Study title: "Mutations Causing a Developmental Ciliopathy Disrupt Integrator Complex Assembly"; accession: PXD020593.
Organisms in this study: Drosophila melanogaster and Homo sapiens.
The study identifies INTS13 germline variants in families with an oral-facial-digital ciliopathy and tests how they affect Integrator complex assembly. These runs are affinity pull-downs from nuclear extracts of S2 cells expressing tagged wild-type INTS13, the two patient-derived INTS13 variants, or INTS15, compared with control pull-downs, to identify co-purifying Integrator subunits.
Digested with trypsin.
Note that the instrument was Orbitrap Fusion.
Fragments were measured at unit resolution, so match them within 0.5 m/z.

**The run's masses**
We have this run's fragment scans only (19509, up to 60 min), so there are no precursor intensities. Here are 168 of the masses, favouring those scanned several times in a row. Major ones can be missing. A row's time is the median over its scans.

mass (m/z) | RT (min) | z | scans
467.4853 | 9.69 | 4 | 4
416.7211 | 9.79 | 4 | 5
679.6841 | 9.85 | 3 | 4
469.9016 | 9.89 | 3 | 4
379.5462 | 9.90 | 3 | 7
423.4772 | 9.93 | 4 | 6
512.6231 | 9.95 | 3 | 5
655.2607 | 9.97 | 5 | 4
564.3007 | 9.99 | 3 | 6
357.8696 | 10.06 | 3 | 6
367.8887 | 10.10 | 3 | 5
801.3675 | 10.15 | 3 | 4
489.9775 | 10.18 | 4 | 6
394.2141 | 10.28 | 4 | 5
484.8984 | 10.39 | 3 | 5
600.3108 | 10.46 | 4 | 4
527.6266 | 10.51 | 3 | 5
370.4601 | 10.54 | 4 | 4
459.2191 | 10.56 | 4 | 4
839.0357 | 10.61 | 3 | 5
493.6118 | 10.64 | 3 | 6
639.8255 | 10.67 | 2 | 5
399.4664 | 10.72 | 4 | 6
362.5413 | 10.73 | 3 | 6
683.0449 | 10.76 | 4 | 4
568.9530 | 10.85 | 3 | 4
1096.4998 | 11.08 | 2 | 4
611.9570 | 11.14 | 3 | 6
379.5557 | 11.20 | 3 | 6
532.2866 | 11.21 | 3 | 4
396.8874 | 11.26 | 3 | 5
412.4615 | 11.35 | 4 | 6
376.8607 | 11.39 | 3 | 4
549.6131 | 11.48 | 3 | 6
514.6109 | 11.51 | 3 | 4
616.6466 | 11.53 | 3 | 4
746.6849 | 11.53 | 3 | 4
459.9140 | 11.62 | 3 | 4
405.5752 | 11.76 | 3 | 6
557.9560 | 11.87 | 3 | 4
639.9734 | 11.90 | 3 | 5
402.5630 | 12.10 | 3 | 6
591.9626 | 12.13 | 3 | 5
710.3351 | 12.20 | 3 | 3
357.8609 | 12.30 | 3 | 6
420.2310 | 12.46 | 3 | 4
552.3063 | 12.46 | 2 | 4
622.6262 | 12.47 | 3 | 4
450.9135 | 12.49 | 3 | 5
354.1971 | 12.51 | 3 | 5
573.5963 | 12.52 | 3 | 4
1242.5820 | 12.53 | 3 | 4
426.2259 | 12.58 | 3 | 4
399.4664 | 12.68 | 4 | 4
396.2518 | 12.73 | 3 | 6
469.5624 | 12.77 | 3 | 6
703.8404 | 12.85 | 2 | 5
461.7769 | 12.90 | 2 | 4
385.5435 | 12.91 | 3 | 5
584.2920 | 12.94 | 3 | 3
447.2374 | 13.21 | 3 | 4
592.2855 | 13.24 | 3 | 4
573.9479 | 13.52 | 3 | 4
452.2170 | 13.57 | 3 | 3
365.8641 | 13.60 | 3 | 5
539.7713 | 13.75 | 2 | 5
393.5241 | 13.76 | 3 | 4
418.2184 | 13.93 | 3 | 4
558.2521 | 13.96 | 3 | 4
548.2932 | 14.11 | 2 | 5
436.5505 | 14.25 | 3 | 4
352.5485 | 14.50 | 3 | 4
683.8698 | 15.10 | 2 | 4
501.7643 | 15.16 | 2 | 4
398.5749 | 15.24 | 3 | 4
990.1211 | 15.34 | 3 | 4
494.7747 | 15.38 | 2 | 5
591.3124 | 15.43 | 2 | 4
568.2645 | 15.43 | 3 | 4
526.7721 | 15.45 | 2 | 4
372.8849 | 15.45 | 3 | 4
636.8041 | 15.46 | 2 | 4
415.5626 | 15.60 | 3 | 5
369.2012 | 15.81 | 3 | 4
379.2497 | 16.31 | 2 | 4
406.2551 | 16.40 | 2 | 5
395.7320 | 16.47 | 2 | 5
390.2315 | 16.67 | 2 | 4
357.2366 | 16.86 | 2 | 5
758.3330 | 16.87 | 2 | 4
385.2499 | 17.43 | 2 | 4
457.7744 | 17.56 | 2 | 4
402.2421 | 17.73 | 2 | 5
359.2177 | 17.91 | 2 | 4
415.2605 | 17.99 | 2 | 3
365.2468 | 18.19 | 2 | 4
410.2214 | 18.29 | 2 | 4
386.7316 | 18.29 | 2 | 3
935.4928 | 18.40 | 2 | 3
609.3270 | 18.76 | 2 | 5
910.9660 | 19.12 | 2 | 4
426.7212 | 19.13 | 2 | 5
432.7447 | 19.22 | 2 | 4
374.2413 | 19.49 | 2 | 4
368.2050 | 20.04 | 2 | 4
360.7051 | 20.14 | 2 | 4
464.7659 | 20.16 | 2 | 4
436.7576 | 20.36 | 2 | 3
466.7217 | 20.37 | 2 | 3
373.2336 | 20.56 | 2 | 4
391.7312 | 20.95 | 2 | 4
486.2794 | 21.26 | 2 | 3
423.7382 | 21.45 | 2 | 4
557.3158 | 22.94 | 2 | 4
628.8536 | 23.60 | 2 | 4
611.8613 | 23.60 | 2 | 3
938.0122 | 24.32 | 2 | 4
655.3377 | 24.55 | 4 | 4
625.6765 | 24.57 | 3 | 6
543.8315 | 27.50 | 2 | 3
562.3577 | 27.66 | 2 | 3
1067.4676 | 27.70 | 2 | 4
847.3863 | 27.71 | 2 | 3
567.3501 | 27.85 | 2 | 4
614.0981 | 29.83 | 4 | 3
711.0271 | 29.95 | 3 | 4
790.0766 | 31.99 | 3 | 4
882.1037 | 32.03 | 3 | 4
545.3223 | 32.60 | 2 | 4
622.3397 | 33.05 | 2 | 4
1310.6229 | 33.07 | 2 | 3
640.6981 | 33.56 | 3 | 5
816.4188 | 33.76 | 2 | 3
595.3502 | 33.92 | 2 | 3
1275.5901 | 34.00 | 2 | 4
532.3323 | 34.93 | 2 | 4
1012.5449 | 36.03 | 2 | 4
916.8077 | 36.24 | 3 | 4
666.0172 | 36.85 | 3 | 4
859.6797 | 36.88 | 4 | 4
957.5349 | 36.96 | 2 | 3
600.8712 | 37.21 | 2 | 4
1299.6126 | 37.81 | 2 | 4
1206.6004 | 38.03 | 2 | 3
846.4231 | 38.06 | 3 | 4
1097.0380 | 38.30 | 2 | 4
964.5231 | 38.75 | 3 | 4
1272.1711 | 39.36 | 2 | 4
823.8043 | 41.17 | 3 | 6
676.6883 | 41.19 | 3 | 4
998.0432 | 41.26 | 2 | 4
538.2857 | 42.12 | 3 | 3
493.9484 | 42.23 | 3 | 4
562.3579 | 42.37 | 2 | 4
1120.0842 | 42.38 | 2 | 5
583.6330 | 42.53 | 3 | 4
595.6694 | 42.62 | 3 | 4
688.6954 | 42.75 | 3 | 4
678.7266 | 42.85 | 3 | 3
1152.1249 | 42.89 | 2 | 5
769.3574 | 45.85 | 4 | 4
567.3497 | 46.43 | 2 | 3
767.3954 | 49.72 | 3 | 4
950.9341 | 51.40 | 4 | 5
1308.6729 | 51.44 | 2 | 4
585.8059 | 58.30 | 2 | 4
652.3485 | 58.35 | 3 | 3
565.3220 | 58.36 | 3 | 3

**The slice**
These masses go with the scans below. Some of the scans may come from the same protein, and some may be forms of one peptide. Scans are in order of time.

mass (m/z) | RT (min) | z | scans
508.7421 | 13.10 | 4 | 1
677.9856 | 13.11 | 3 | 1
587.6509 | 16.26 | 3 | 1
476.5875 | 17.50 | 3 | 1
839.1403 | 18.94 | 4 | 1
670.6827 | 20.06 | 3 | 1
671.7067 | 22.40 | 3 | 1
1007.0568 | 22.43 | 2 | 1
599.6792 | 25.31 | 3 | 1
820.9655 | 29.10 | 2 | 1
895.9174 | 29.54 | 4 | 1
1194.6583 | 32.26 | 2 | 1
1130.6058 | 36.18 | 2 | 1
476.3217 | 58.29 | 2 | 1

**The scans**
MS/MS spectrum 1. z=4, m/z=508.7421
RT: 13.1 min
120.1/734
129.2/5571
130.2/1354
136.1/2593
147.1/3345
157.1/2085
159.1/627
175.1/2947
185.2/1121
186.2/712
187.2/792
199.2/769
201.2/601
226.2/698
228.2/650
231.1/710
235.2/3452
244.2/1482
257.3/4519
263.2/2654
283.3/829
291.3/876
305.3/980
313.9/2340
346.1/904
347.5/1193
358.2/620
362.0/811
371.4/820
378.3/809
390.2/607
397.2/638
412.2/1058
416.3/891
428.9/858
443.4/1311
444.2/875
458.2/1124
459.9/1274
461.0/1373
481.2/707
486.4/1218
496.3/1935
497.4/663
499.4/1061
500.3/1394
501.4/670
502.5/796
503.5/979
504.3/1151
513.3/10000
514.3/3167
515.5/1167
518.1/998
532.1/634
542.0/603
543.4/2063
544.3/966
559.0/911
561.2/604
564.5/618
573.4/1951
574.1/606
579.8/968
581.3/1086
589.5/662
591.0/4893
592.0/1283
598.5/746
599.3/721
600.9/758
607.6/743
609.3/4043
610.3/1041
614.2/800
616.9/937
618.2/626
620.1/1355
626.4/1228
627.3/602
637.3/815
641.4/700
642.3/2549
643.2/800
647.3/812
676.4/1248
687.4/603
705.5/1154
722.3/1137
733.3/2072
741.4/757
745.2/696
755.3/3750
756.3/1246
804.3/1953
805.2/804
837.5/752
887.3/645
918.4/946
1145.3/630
Identified fragments: 147.1 [a2] | 157.1 [b2-H2O or y1-H2O] | 175.1 [y1 or b2] | 244.2 [b3-H2O] | 257.3 [y4 2+] | 313.9 [y5 2+] | 371.4 [y6 2+] | 416.3 [y3 or b5] | 486.4 [y8 2+] | 504.3 [prec-H2O 4+] | 513.3 [y4] | 514.3 [y4 13C] | 591.0 [y16 3+] | 620.1 [b18 3+ or y17 3+] | 626.4 [y5] | 627.3 [y5 13C] | 637.3 [y11 2+ or b13-H2O 2+] | 641.4 [b7-H2O] | 642.3 [b7-NH3] | 643.2 [b7-NH3 13C] | 687.4 [y12 2+] | 741.4 [y6] | 837.5 [y15 2+]
Leading candidate: SSSPGKDTDADDDDIPLKR (0.99)

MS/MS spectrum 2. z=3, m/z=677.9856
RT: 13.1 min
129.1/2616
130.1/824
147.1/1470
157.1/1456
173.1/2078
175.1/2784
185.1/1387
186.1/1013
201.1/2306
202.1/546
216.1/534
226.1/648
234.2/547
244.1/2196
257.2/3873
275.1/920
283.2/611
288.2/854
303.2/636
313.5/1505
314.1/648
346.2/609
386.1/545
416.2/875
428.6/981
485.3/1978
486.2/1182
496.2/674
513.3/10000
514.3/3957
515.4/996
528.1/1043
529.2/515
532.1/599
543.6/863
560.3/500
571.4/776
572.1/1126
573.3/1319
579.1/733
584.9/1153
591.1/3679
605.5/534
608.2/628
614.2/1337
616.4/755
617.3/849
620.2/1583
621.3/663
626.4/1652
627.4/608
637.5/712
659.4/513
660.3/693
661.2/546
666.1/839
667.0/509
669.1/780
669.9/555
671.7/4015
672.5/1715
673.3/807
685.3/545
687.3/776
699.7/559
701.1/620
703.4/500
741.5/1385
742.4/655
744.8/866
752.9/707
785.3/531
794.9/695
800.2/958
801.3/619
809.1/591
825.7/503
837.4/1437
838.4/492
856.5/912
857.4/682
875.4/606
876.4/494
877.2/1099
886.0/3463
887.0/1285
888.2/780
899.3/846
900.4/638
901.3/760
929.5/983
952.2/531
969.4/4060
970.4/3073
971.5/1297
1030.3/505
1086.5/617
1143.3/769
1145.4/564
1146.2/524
The same neutral mass as scan 1, at another charge and at about the same time. Recurring here: that scan's y4, y4 2+, y5, y6, y12 2+, y15 2+ and y16 3+.
Identified fragments: 147.1 [a2] | 157.1 [b2-H2O or y1-H2O] | 175.1 [y1 or b2] | 234.2 [a3] | 244.1 [b3-H2O] | 257.2 [y4 2+] | 303.2 [y2] | 416.2 [b5] | 513.3 [y4] | 514.3 [y4 13C] | 591.1 [y16 3+] | 620.2 [y17 3+ or b18 3+] | 626.4 [y5] | 627.4 [y5 13C] | 659.4 [b7] | 671.7 [prec-H2O 3+] | 687.3 [y12 2+] | 741.5 [y6] | 744.8 [y13 2+] | 837.4 [y15 2+] | 856.5 [y7] | 875.4 [b9] | 886.0 [y16 2+] | 929.5 [y17 2+ or b18 2+] | 1086.5 [y9]
Leading candidate: SSSPGKDTDADDDDIPLKR (0.99)

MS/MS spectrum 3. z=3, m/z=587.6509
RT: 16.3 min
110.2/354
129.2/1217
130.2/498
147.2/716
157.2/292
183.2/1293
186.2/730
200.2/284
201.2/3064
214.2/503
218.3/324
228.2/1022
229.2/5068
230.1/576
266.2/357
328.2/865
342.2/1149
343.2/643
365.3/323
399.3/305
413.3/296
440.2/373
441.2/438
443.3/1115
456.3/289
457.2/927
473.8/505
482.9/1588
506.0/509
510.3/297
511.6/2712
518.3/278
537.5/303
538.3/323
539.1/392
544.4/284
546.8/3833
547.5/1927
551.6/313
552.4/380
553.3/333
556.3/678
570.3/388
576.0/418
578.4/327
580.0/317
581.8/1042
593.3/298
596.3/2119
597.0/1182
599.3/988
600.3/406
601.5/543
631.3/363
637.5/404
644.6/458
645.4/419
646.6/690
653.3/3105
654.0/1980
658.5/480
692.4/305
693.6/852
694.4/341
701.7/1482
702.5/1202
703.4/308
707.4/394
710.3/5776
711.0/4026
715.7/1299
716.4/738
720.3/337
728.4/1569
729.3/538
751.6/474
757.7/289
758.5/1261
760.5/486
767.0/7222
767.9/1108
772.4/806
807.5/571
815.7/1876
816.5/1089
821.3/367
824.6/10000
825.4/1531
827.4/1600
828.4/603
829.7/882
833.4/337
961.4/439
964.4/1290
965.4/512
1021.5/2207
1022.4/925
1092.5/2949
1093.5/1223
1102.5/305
Identified fragments: 201.2 [a2] | 229.2 [b2] | 328.2 [y4-H2O] | 342.2 [b3] | 443.3 [y5] | 456.3 [b4] | 482.9 [y9 2+] | 511.6 [y15 3+ or y10 2+] | 546.8 [y11 2+] | 570.3 [b5] | 596.3 [y12 2+] | 599.3 [y6] | 600.3 [y6 13C] | 653.3 [y13 2+] | 710.3 [y14 2+] | 728.4 [y7] | 729.3 [y7 13C] | 767.0 [y15 2+] | 772.4 [b15 2+] | 824.6 [y16 2+] | 827.4 [y8] | 828.4 [y8 13C] | 964.4 [y9] | 965.4 [y9 13C] | 1021.5 [y10] | 1022.4 [y10 13C] | 1092.5 [y11] | 1093.5 [y11 13C]
Leading candidate: IDINNVAGHVERPGAAK (0.99)

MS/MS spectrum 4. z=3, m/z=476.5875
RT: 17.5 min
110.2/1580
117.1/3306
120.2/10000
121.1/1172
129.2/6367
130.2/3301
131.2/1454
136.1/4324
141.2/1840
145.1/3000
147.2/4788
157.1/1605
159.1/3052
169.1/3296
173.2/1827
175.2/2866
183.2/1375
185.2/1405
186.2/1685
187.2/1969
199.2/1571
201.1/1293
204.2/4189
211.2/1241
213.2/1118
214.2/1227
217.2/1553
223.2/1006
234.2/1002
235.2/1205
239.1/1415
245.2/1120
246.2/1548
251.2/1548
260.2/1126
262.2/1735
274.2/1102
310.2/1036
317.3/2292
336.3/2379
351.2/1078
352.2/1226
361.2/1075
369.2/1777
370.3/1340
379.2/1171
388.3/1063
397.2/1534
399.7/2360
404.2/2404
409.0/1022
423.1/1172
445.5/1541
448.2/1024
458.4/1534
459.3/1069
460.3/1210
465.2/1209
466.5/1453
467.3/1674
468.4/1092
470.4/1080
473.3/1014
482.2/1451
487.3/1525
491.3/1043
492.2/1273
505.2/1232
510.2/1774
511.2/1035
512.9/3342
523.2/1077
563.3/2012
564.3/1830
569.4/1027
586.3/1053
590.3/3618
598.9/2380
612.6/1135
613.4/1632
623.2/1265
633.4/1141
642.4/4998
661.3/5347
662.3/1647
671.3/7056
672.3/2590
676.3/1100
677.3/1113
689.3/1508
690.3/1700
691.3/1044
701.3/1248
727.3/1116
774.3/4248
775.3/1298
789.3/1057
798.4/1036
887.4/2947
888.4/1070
Identified fragments: 110.2 [Imm-H] | 117.1 [a2] | 129.2 [y1-H2O] | 145.1 [b2] | 147.2 [y1] | 159.1 [y3 2+] | 204.2 [y2] | 317.3 [y3] | 404.2 [y4 or b5] | 512.9 [y10 2+ or b11 2+] | 563.3 [y11 2+] | 590.3 [y6] | 598.9 [y12 2+] | 642.4 [y13 2+] | 661.3 [y7] | 662.3 [y7 13C] | 774.3 [y8] | 775.3 [y8 13C] | 887.4 [y9] | 888.4 [y9 13C]
Leading candidate: GSSATHLLADASLGK (0.99)

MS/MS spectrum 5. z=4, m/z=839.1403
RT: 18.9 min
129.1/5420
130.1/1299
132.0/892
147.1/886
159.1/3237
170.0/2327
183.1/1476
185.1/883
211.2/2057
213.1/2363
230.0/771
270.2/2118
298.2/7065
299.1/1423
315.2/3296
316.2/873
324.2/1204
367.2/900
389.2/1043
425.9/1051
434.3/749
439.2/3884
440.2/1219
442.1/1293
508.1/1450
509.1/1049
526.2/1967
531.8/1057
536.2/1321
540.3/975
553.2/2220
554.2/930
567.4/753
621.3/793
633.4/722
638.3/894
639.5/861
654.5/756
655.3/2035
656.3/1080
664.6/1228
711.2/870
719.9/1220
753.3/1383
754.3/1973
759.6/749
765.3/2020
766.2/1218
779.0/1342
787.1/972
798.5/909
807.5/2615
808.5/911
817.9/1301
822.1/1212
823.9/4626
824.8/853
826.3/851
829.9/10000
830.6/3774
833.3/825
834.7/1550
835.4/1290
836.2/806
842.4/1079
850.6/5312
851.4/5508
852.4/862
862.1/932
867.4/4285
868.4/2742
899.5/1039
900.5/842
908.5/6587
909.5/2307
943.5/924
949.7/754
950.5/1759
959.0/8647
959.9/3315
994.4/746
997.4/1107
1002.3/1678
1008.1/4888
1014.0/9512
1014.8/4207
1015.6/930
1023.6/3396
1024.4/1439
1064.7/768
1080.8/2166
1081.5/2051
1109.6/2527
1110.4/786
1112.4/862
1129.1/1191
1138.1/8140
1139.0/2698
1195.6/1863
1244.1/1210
Identified fragments: 129.1 [y1-H2O] | 147.1 [y1] | 159.1 [Imm-W] | 298.2 [b2-NH3] | 315.2 [b2] | 389.2 [y3] | 434.3 [b7 2+] | 526.2 [y4] | 540.3 [b9 2+] | 638.3 [b5 or y5-NH3] | 655.3 [y5] | 656.3 [y5 13C] | 754.3 [y6] | 779.0 [y13 2+] | 807.5 [y14 2+] | 829.9 [y23 3+] | 851.4 [y15 2+] | 867.4 [b7] | 868.4 [b7 13C] | 899.5 [b17 2+ or y16-H2O 2+] | 908.5 [y16 2+] | 959.0 [y17 2+] | 997.4 [y8] | 1014.0 [b19 2+ or y28 3+] | 1023.6 [y18 2+] | 1109.6 [y20 2+] | 1112.4 [y9] | 1138.1 [y21 2+] | 1195.6 [y22 2+] | 1244.1 [y23 2+]
Leading candidate: WKPLLDNPDGGDETDSGTQSKDNEVEHLEK (0.99)

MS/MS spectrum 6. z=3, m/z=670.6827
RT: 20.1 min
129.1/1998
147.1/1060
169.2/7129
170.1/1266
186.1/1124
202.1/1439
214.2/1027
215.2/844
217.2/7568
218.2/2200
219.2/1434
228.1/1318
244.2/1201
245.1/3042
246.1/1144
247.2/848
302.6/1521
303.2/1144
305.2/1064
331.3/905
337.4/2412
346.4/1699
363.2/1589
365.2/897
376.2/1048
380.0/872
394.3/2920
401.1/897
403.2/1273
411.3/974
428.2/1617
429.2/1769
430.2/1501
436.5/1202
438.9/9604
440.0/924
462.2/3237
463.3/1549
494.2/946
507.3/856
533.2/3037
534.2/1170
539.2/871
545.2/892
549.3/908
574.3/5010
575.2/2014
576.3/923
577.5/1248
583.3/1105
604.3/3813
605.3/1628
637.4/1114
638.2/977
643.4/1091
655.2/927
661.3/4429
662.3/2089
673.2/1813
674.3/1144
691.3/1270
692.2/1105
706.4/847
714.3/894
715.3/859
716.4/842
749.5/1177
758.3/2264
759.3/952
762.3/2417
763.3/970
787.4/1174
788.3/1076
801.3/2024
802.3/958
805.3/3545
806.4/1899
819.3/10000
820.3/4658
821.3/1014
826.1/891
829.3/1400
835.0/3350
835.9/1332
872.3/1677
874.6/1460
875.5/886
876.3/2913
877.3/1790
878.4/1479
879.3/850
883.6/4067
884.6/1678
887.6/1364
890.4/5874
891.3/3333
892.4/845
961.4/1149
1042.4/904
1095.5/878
Identified fragments: 129.1 [y1-H2O] | 147.1 [y1] | 217.2 [a2] | 245.1 [b2] | 305.2 [y3] | 376.2 [y4] | 574.3 [y6] | 575.2 [y6 13C] | 661.3 [y7] | 662.3 [y7 13C] | 706.4 [b7] | 762.3 [y8] | 763.3 [y8 13C] | 819.3 [y9] | 820.3 [y9 13C] | 835.0 [y19 2+] | 883.6 [y20 2+] | 890.4 [y10] | 891.3 [y10 13C] | 961.4 [y11]
Leading candidate: LMPPPAVAASNAAGTSPTASAK (0.99)

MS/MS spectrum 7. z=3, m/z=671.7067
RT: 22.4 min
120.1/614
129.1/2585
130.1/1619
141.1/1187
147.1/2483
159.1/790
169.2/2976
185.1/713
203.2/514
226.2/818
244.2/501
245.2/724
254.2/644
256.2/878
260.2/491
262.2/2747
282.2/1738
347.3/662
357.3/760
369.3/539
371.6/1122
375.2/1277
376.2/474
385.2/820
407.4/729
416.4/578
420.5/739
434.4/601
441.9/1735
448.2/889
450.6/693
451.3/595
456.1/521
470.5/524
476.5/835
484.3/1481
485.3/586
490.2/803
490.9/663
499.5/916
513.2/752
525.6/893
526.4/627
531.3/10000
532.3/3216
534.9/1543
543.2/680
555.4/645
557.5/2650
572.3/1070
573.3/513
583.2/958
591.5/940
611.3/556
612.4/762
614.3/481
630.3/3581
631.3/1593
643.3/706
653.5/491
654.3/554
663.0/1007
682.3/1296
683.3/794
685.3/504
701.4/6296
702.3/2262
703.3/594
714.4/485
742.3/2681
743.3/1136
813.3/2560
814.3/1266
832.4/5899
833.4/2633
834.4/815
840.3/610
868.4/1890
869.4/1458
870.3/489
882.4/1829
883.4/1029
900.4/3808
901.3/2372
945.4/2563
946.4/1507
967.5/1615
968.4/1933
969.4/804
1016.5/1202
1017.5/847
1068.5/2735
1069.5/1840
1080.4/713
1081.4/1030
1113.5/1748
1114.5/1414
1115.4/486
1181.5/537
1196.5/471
Identified fragments: 147.1 [y1] | 226.2 [b2] | 260.2 [y2] | 347.3 [y3] | 371.6 [b8 2+] | 441.9 [b10-H2O 2+] | 450.6 [b10 2+] | 490.2 [b11-H2O 2+] | 499.5 [b11 2+] | 513.2 [y5-H2O] | 531.3 [y5] | 532.3 [y5 13C] | 534.9 [b12 2+] | 557.5 [y11 2+] | 572.3 [b6] | 573.3 [b6 13C] | 591.5 [b13 2+] | 612.4 [y6-H2O] | 630.3 [y6] | 631.3 [y6 13C] | 643.3 [a7] | 654.3 [b7-NH3] | 701.4 [y7] | 702.3 [y7 13C] | 714.4 [a8] | 742.3 [b8] | 743.3 [b8 13C] | 813.3 [b9] | 832.4 [y8] | 833.4 [y8 13C] | 868.4 [b19-H2O 2+] | 882.4 [b10-H2O] | 883.4 [b10-H2O 13C] | 900.4 [b10] | 901.3 [b10 13C] | 945.4 [y9] | 946.4 [y9 13C] | 1016.5 [y10] | 1017.5 [y10 13C] | 1068.5 [b12] | 1069.5 [b12 13C] | 1113.5 [y11] | 1114.5 [y11 13C] | 1181.5 [b13]
Leading candidate: KPTSSAVAASPALMAVPSSLK (0.99)

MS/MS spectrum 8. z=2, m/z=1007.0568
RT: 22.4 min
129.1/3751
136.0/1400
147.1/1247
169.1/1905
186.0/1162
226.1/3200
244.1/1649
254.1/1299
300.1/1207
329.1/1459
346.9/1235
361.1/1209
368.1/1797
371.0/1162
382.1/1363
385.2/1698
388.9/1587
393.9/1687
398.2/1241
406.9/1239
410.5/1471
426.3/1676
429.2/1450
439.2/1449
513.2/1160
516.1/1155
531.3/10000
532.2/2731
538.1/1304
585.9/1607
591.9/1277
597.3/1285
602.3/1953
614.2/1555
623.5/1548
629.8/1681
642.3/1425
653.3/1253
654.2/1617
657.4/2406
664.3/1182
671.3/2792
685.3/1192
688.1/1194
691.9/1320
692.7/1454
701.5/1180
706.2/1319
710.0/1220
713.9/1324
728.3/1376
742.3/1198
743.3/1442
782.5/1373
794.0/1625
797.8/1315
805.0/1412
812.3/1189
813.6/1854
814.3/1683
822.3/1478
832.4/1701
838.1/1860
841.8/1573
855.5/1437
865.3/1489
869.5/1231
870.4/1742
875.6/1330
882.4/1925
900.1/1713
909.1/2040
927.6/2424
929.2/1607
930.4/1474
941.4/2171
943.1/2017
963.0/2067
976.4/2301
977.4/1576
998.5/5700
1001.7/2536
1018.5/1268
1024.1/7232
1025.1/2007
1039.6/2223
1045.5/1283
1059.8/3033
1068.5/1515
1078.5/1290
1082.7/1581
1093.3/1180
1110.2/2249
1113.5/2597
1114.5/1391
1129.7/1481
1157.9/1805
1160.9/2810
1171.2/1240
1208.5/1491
The same neutral mass as scan 7, at another charge and at about the same time. Shared peaks include that scan's b8, b9, b12, y1, y5, y7, y8 and y11.
Identified fragments: 129.1 [y1-H2O] | 147.1 [y1] | 226.1 [b2] | 531.3 [y5] | 532.2 [y5 13C] | 653.3 [b7-H2O] | 654.2 [b7-NH3] | 671.3 [b7] | 701.5 [y7] | 742.3 [b8] | 813.6 [b9] | 832.4 [y8] | 882.4 [b10-H2O] | 943.1 [y20 2+] | 1068.5 [b12] | 1113.5 [y11] | 1114.5 [y11 13C]
Leading candidate: KPTSSAVAASPALMAVPSSLK (0.99)

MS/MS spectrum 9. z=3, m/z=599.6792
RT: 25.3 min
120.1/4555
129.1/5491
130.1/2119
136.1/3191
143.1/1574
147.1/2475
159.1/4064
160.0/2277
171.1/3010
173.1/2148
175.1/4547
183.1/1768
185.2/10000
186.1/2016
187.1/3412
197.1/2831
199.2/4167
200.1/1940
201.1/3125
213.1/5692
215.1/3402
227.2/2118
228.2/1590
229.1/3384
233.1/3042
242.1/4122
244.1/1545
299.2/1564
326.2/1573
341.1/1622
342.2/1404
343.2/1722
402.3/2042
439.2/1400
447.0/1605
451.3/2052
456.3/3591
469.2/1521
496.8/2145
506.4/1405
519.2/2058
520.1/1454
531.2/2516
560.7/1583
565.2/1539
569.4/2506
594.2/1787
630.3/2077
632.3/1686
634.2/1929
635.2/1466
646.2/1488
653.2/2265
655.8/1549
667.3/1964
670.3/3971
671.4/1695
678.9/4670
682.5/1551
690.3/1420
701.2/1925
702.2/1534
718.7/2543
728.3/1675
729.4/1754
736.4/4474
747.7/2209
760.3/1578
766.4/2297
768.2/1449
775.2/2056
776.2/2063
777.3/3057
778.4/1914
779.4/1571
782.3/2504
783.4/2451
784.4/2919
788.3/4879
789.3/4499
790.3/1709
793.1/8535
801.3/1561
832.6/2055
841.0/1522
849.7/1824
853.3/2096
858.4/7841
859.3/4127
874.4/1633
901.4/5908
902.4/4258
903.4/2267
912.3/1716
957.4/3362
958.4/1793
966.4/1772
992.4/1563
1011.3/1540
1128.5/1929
Identified fragments: 175.1 [y1] | 185.2 [a2] | 213.1 [b2] | 326.2 [b3] | 402.3 [y3] | 451.3 [y8 2+] | 531.2 [y4] | 565.2 [y11 2+] | 630.3 [y5] | 678.9 [y13 2+] | 701.2 [y6] | 736.4 [y14 2+] | 788.3 [y7] | 793.1 [y15 2+] | 849.7 [y16 2+] | 901.4 [y8] | 902.4 [y8 13C] | 1128.5 [y11]
Leading candidate: VLLDNNGGILSAVEVKR (0.99)

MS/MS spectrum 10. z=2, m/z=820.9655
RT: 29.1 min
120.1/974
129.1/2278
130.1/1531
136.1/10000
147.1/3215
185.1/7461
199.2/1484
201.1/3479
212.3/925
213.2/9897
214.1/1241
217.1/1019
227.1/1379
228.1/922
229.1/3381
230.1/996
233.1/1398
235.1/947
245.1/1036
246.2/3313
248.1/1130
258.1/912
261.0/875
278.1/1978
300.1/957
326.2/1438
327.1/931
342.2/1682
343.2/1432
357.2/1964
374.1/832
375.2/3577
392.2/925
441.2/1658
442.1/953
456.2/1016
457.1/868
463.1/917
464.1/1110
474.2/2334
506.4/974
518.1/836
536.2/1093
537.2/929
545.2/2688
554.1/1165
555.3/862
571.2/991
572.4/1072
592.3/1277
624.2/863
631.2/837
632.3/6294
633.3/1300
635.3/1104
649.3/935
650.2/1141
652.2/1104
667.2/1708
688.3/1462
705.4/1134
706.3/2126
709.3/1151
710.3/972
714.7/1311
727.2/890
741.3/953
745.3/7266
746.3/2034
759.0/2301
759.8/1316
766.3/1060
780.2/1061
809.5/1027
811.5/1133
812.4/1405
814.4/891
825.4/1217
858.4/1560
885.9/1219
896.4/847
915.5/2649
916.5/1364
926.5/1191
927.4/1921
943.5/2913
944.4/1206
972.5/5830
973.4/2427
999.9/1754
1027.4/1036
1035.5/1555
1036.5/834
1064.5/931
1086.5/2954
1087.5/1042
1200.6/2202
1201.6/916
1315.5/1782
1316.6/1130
Relative to scan 9, the neutral mass is about 156.10 Da lighter. Shared peaks include that scan's b2 and b3. Shifted by that mass: scan 9's y3 to 246.2 (y2 here), y4 to 375.2 (y3 here), y5 to 474.2 (y4 here), y6 to 545.2 (y5 here), y7 to 632.3 (y6 here).
Identified fragments: 147.1 [y1] | 185.1 [a2] | 213.2 [b2] | 229.1 [y2-NH3] | 246.2 [y2] | 326.2 [b3] | 375.2 [y3] | 441.2 [b4] | 456.2 [y4-H2O] | 474.2 [y4] | 545.2 [y5] | 555.3 [b5] | 632.3 [y6] | 633.3 [y6 13C] | 652.2 [b6-NH3] | 709.3 [b7-NH3] | 745.3 [y7] | 746.3 [y7 13C] | 766.3 [b8-NH3] | 858.4 [y8] | 896.4 [b9] | 915.5 [y9] | 916.5 [y9 13C] | 972.5 [y10] | 973.4 [y10 13C] | 1086.5 [y11] | 1087.5 [y11 13C] | 1200.6 [y12] | 1201.6 [y12 13C] | 1315.5 [y13] | 1316.6 [y13 13C]
Leading candidate: VLLDNNGGILSAVEVK (0.99)

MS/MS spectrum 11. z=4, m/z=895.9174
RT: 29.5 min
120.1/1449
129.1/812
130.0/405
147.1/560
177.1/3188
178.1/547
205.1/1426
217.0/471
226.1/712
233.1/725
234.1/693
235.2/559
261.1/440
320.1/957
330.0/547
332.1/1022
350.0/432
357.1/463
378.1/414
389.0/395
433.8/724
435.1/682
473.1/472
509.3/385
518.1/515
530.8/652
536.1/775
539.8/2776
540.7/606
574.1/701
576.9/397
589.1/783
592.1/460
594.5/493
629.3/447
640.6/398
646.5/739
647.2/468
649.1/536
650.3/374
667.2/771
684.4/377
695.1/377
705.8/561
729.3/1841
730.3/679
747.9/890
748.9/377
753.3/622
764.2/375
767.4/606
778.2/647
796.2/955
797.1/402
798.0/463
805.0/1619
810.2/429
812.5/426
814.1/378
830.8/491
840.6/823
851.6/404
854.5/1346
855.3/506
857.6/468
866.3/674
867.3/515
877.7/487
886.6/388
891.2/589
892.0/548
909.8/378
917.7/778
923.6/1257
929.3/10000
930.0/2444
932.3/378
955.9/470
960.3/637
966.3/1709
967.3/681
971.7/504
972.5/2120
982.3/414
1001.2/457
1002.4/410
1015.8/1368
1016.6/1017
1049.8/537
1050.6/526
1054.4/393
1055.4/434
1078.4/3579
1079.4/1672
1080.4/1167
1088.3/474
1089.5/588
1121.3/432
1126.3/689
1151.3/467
Identified fragments: 120.1 [Imm-F] | 129.1 [y1-H2O] | 147.1 [y1] | 177.1 [a2] | 205.1 [b2] | 320.1 [b3] | 435.1 [b4] | 536.1 [b5] | 539.8 [y10 2+ or y15-H2O 3+] | 649.1 [b6-H2O] | 667.2 [b6] | 729.3 [y7] | 730.3 [y7 13C] | 796.2 [b7] | 797.1 [b7 13C] | 866.3 [y8] | 929.3 [y24 3+] | 1015.8 [y26 3+ or b26-H2O 3+] | 1078.4 [y10] | 1079.4 [y10 13C]
Leading candidate: GFDDTMEPQMEWRPLLEVDNVPDHPNGNLSK (0.99)

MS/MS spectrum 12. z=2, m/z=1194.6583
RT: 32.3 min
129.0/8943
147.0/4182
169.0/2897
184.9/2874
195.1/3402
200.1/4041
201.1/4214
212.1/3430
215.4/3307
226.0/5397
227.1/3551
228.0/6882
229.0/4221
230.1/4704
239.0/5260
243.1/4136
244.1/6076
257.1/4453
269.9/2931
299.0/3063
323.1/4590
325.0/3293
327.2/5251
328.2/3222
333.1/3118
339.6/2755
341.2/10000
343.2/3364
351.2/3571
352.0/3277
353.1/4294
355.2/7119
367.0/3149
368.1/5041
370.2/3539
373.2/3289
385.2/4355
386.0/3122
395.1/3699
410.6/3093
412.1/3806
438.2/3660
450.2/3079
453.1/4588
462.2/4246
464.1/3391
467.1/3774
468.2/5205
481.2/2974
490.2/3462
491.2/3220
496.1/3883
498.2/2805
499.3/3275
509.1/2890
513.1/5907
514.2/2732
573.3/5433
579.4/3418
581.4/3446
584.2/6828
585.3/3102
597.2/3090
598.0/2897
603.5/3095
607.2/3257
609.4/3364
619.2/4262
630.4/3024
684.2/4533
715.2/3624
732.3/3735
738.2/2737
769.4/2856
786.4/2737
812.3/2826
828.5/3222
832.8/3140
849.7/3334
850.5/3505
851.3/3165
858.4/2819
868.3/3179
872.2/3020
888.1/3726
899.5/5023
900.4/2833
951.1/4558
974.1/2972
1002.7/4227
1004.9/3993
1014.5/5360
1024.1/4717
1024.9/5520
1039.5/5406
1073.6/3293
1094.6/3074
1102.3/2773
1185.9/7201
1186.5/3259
Identified fragments: 129.0 [y1-H2O] | 147.0 [y1] | 244.1 [y2] | 370.2 [b3] | 373.2 [y3] | 573.3 [y5] | 584.2 [b5] | 585.3 [b5 13C] | 715.2 [y7] | 738.2 [y14 2+] | 812.3 [b7] | 828.5 [y8] | 899.5 [y9] | 900.4 [y9 13C] | 1014.5 [y10] | 1185.9 [prec-H2O 2+]
Leading candidate: KIQTLVETNLFSDALAASIEPK (0.99)

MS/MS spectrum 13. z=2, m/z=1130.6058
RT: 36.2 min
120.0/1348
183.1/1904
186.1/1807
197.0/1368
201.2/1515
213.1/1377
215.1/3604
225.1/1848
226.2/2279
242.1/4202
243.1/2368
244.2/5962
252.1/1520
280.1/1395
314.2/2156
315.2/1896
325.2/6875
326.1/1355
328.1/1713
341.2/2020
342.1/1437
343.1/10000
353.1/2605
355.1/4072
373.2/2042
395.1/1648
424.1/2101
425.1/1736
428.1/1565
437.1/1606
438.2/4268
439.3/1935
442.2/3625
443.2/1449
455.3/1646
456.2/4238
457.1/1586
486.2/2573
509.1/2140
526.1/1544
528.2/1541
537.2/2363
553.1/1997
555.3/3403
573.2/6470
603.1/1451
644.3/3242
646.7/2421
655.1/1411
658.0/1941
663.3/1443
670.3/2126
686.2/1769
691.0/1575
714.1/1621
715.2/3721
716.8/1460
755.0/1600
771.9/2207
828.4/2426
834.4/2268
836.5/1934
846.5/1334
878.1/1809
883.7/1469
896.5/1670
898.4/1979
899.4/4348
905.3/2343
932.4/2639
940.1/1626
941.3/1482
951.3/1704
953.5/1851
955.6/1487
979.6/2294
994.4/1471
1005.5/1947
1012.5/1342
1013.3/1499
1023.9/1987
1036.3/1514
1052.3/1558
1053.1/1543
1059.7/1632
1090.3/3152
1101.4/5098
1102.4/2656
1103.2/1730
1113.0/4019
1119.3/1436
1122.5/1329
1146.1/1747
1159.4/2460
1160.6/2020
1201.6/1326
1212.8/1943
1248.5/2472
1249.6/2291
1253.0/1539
Against scan 12, this peptide measures about 128.11 Da lighter. The peaks in common include scan 12's y2, y3, y5, y7 and y8. Shifted by that mass: scan 12's b3 to 242.1 (b2 here), b5 to 456.2 (b4 here).
Identified fragments: 120.0 [Imm-F] | 225.1 [b2-NH3] | 242.1 [b2] | 244.2 [y2] | 325.2 [b3-H2O] | 343.1 [b3] | 355.1 [y3-H2O] | 373.2 [y3] | 428.1 [a4] | 438.2 [b4-H2O] | 456.2 [b4] | 457.1 [b4 13C] | 486.2 [y4] | 537.2 [b5-H2O] | 555.3 [b5] | 573.2 [y5] | 644.3 [y6] | 715.2 [y7] | 828.4 [y8] | 899.4 [y9 or b8] | 994.4 [b9-H2O] | 1012.5 [b9] | 1101.4 [y11] | 1102.4 [y11 13C] | 1248.5 [y12] | 1249.6 [y12 13C]
Leading candidate: IQTLVETNLFSDALAASIEPK (0.99)

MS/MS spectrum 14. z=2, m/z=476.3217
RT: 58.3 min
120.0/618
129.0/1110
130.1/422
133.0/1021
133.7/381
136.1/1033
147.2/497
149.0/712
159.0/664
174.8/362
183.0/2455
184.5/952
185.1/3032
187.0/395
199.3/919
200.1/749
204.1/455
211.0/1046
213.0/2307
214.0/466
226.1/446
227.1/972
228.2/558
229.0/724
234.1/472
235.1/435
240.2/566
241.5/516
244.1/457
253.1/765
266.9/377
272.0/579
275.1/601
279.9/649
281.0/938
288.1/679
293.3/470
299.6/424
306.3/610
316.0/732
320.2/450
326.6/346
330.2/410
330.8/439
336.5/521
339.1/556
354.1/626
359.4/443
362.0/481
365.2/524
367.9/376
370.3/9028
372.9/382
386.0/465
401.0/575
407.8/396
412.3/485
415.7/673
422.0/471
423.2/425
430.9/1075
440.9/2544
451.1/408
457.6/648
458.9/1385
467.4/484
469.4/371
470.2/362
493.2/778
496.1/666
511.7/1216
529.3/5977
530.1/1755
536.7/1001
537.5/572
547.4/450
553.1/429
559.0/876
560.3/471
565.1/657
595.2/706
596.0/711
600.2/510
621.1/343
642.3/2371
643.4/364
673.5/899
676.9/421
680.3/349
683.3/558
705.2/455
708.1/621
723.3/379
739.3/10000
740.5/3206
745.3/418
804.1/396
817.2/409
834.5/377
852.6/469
Identified fragments: 185.1 [a2] | 213.0 [b2] | 288.1 [y2] | 370.3 [y6 2+] | 529.3 [y4] | 530.1 [y4 13C] | 642.3 [y5] | 643.4 [y5 13C] | 739.3 [y6] | 740.5 [y6 13C]
Leading candidate: IVPLQLLR (0.99)

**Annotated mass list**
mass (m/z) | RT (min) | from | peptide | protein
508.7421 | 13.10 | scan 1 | SSSPGKDTDADDDDIPLKR | PNUTS
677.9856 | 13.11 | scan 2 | SSSPGKDTDADDDDIPLKR | PNUTS
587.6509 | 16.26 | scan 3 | IDINNVAGHVERPGAAK | PNUTS
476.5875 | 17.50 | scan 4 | GSSATHLLADASLGK | PNUTS
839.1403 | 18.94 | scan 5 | WKPLLDNPDGGDETDSGTQSKDNEVEHLEK | PNUTS
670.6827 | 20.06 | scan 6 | LMPPPAVAASNAAGTSPTASAK | PNUTS
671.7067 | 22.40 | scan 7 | KPTSSAVAASPALMAVPSSLK | PNUTS
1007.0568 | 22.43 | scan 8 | KPTSSAVAASPALMAVPSSLK | PNUTS
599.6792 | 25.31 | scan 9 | VLLDNNGGILSAVEVKR | PNUTS
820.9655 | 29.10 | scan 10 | VLLDNNGGILSAVEVK | PNUTS
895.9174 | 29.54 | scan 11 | GFDDTMEPQMEWRPLLEVDNVPDHPNGNLSK | PNUTS
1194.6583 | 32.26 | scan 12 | KIQTLVETNLFSDALAASIEPK | PNUTS
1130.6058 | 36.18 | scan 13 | IQTLVETNLFSDALAASIEPK | PNUTS
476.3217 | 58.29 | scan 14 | IVPLQLLR | PNUTS

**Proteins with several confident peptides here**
- Scans 1, 2, 3, 4, 5, 6, 7, 8, 9, 10, 11, 12, 13 and 14: 12 peptides of PNUTSDm protein (PNUTS, Q70HU3, Drosophila melanogaster). These scans cover residues 4-11, 15-31, 214-258, 429-450, 510-530, 547-563, 569-590, 641-659 and 774-804 of its 1135 residues.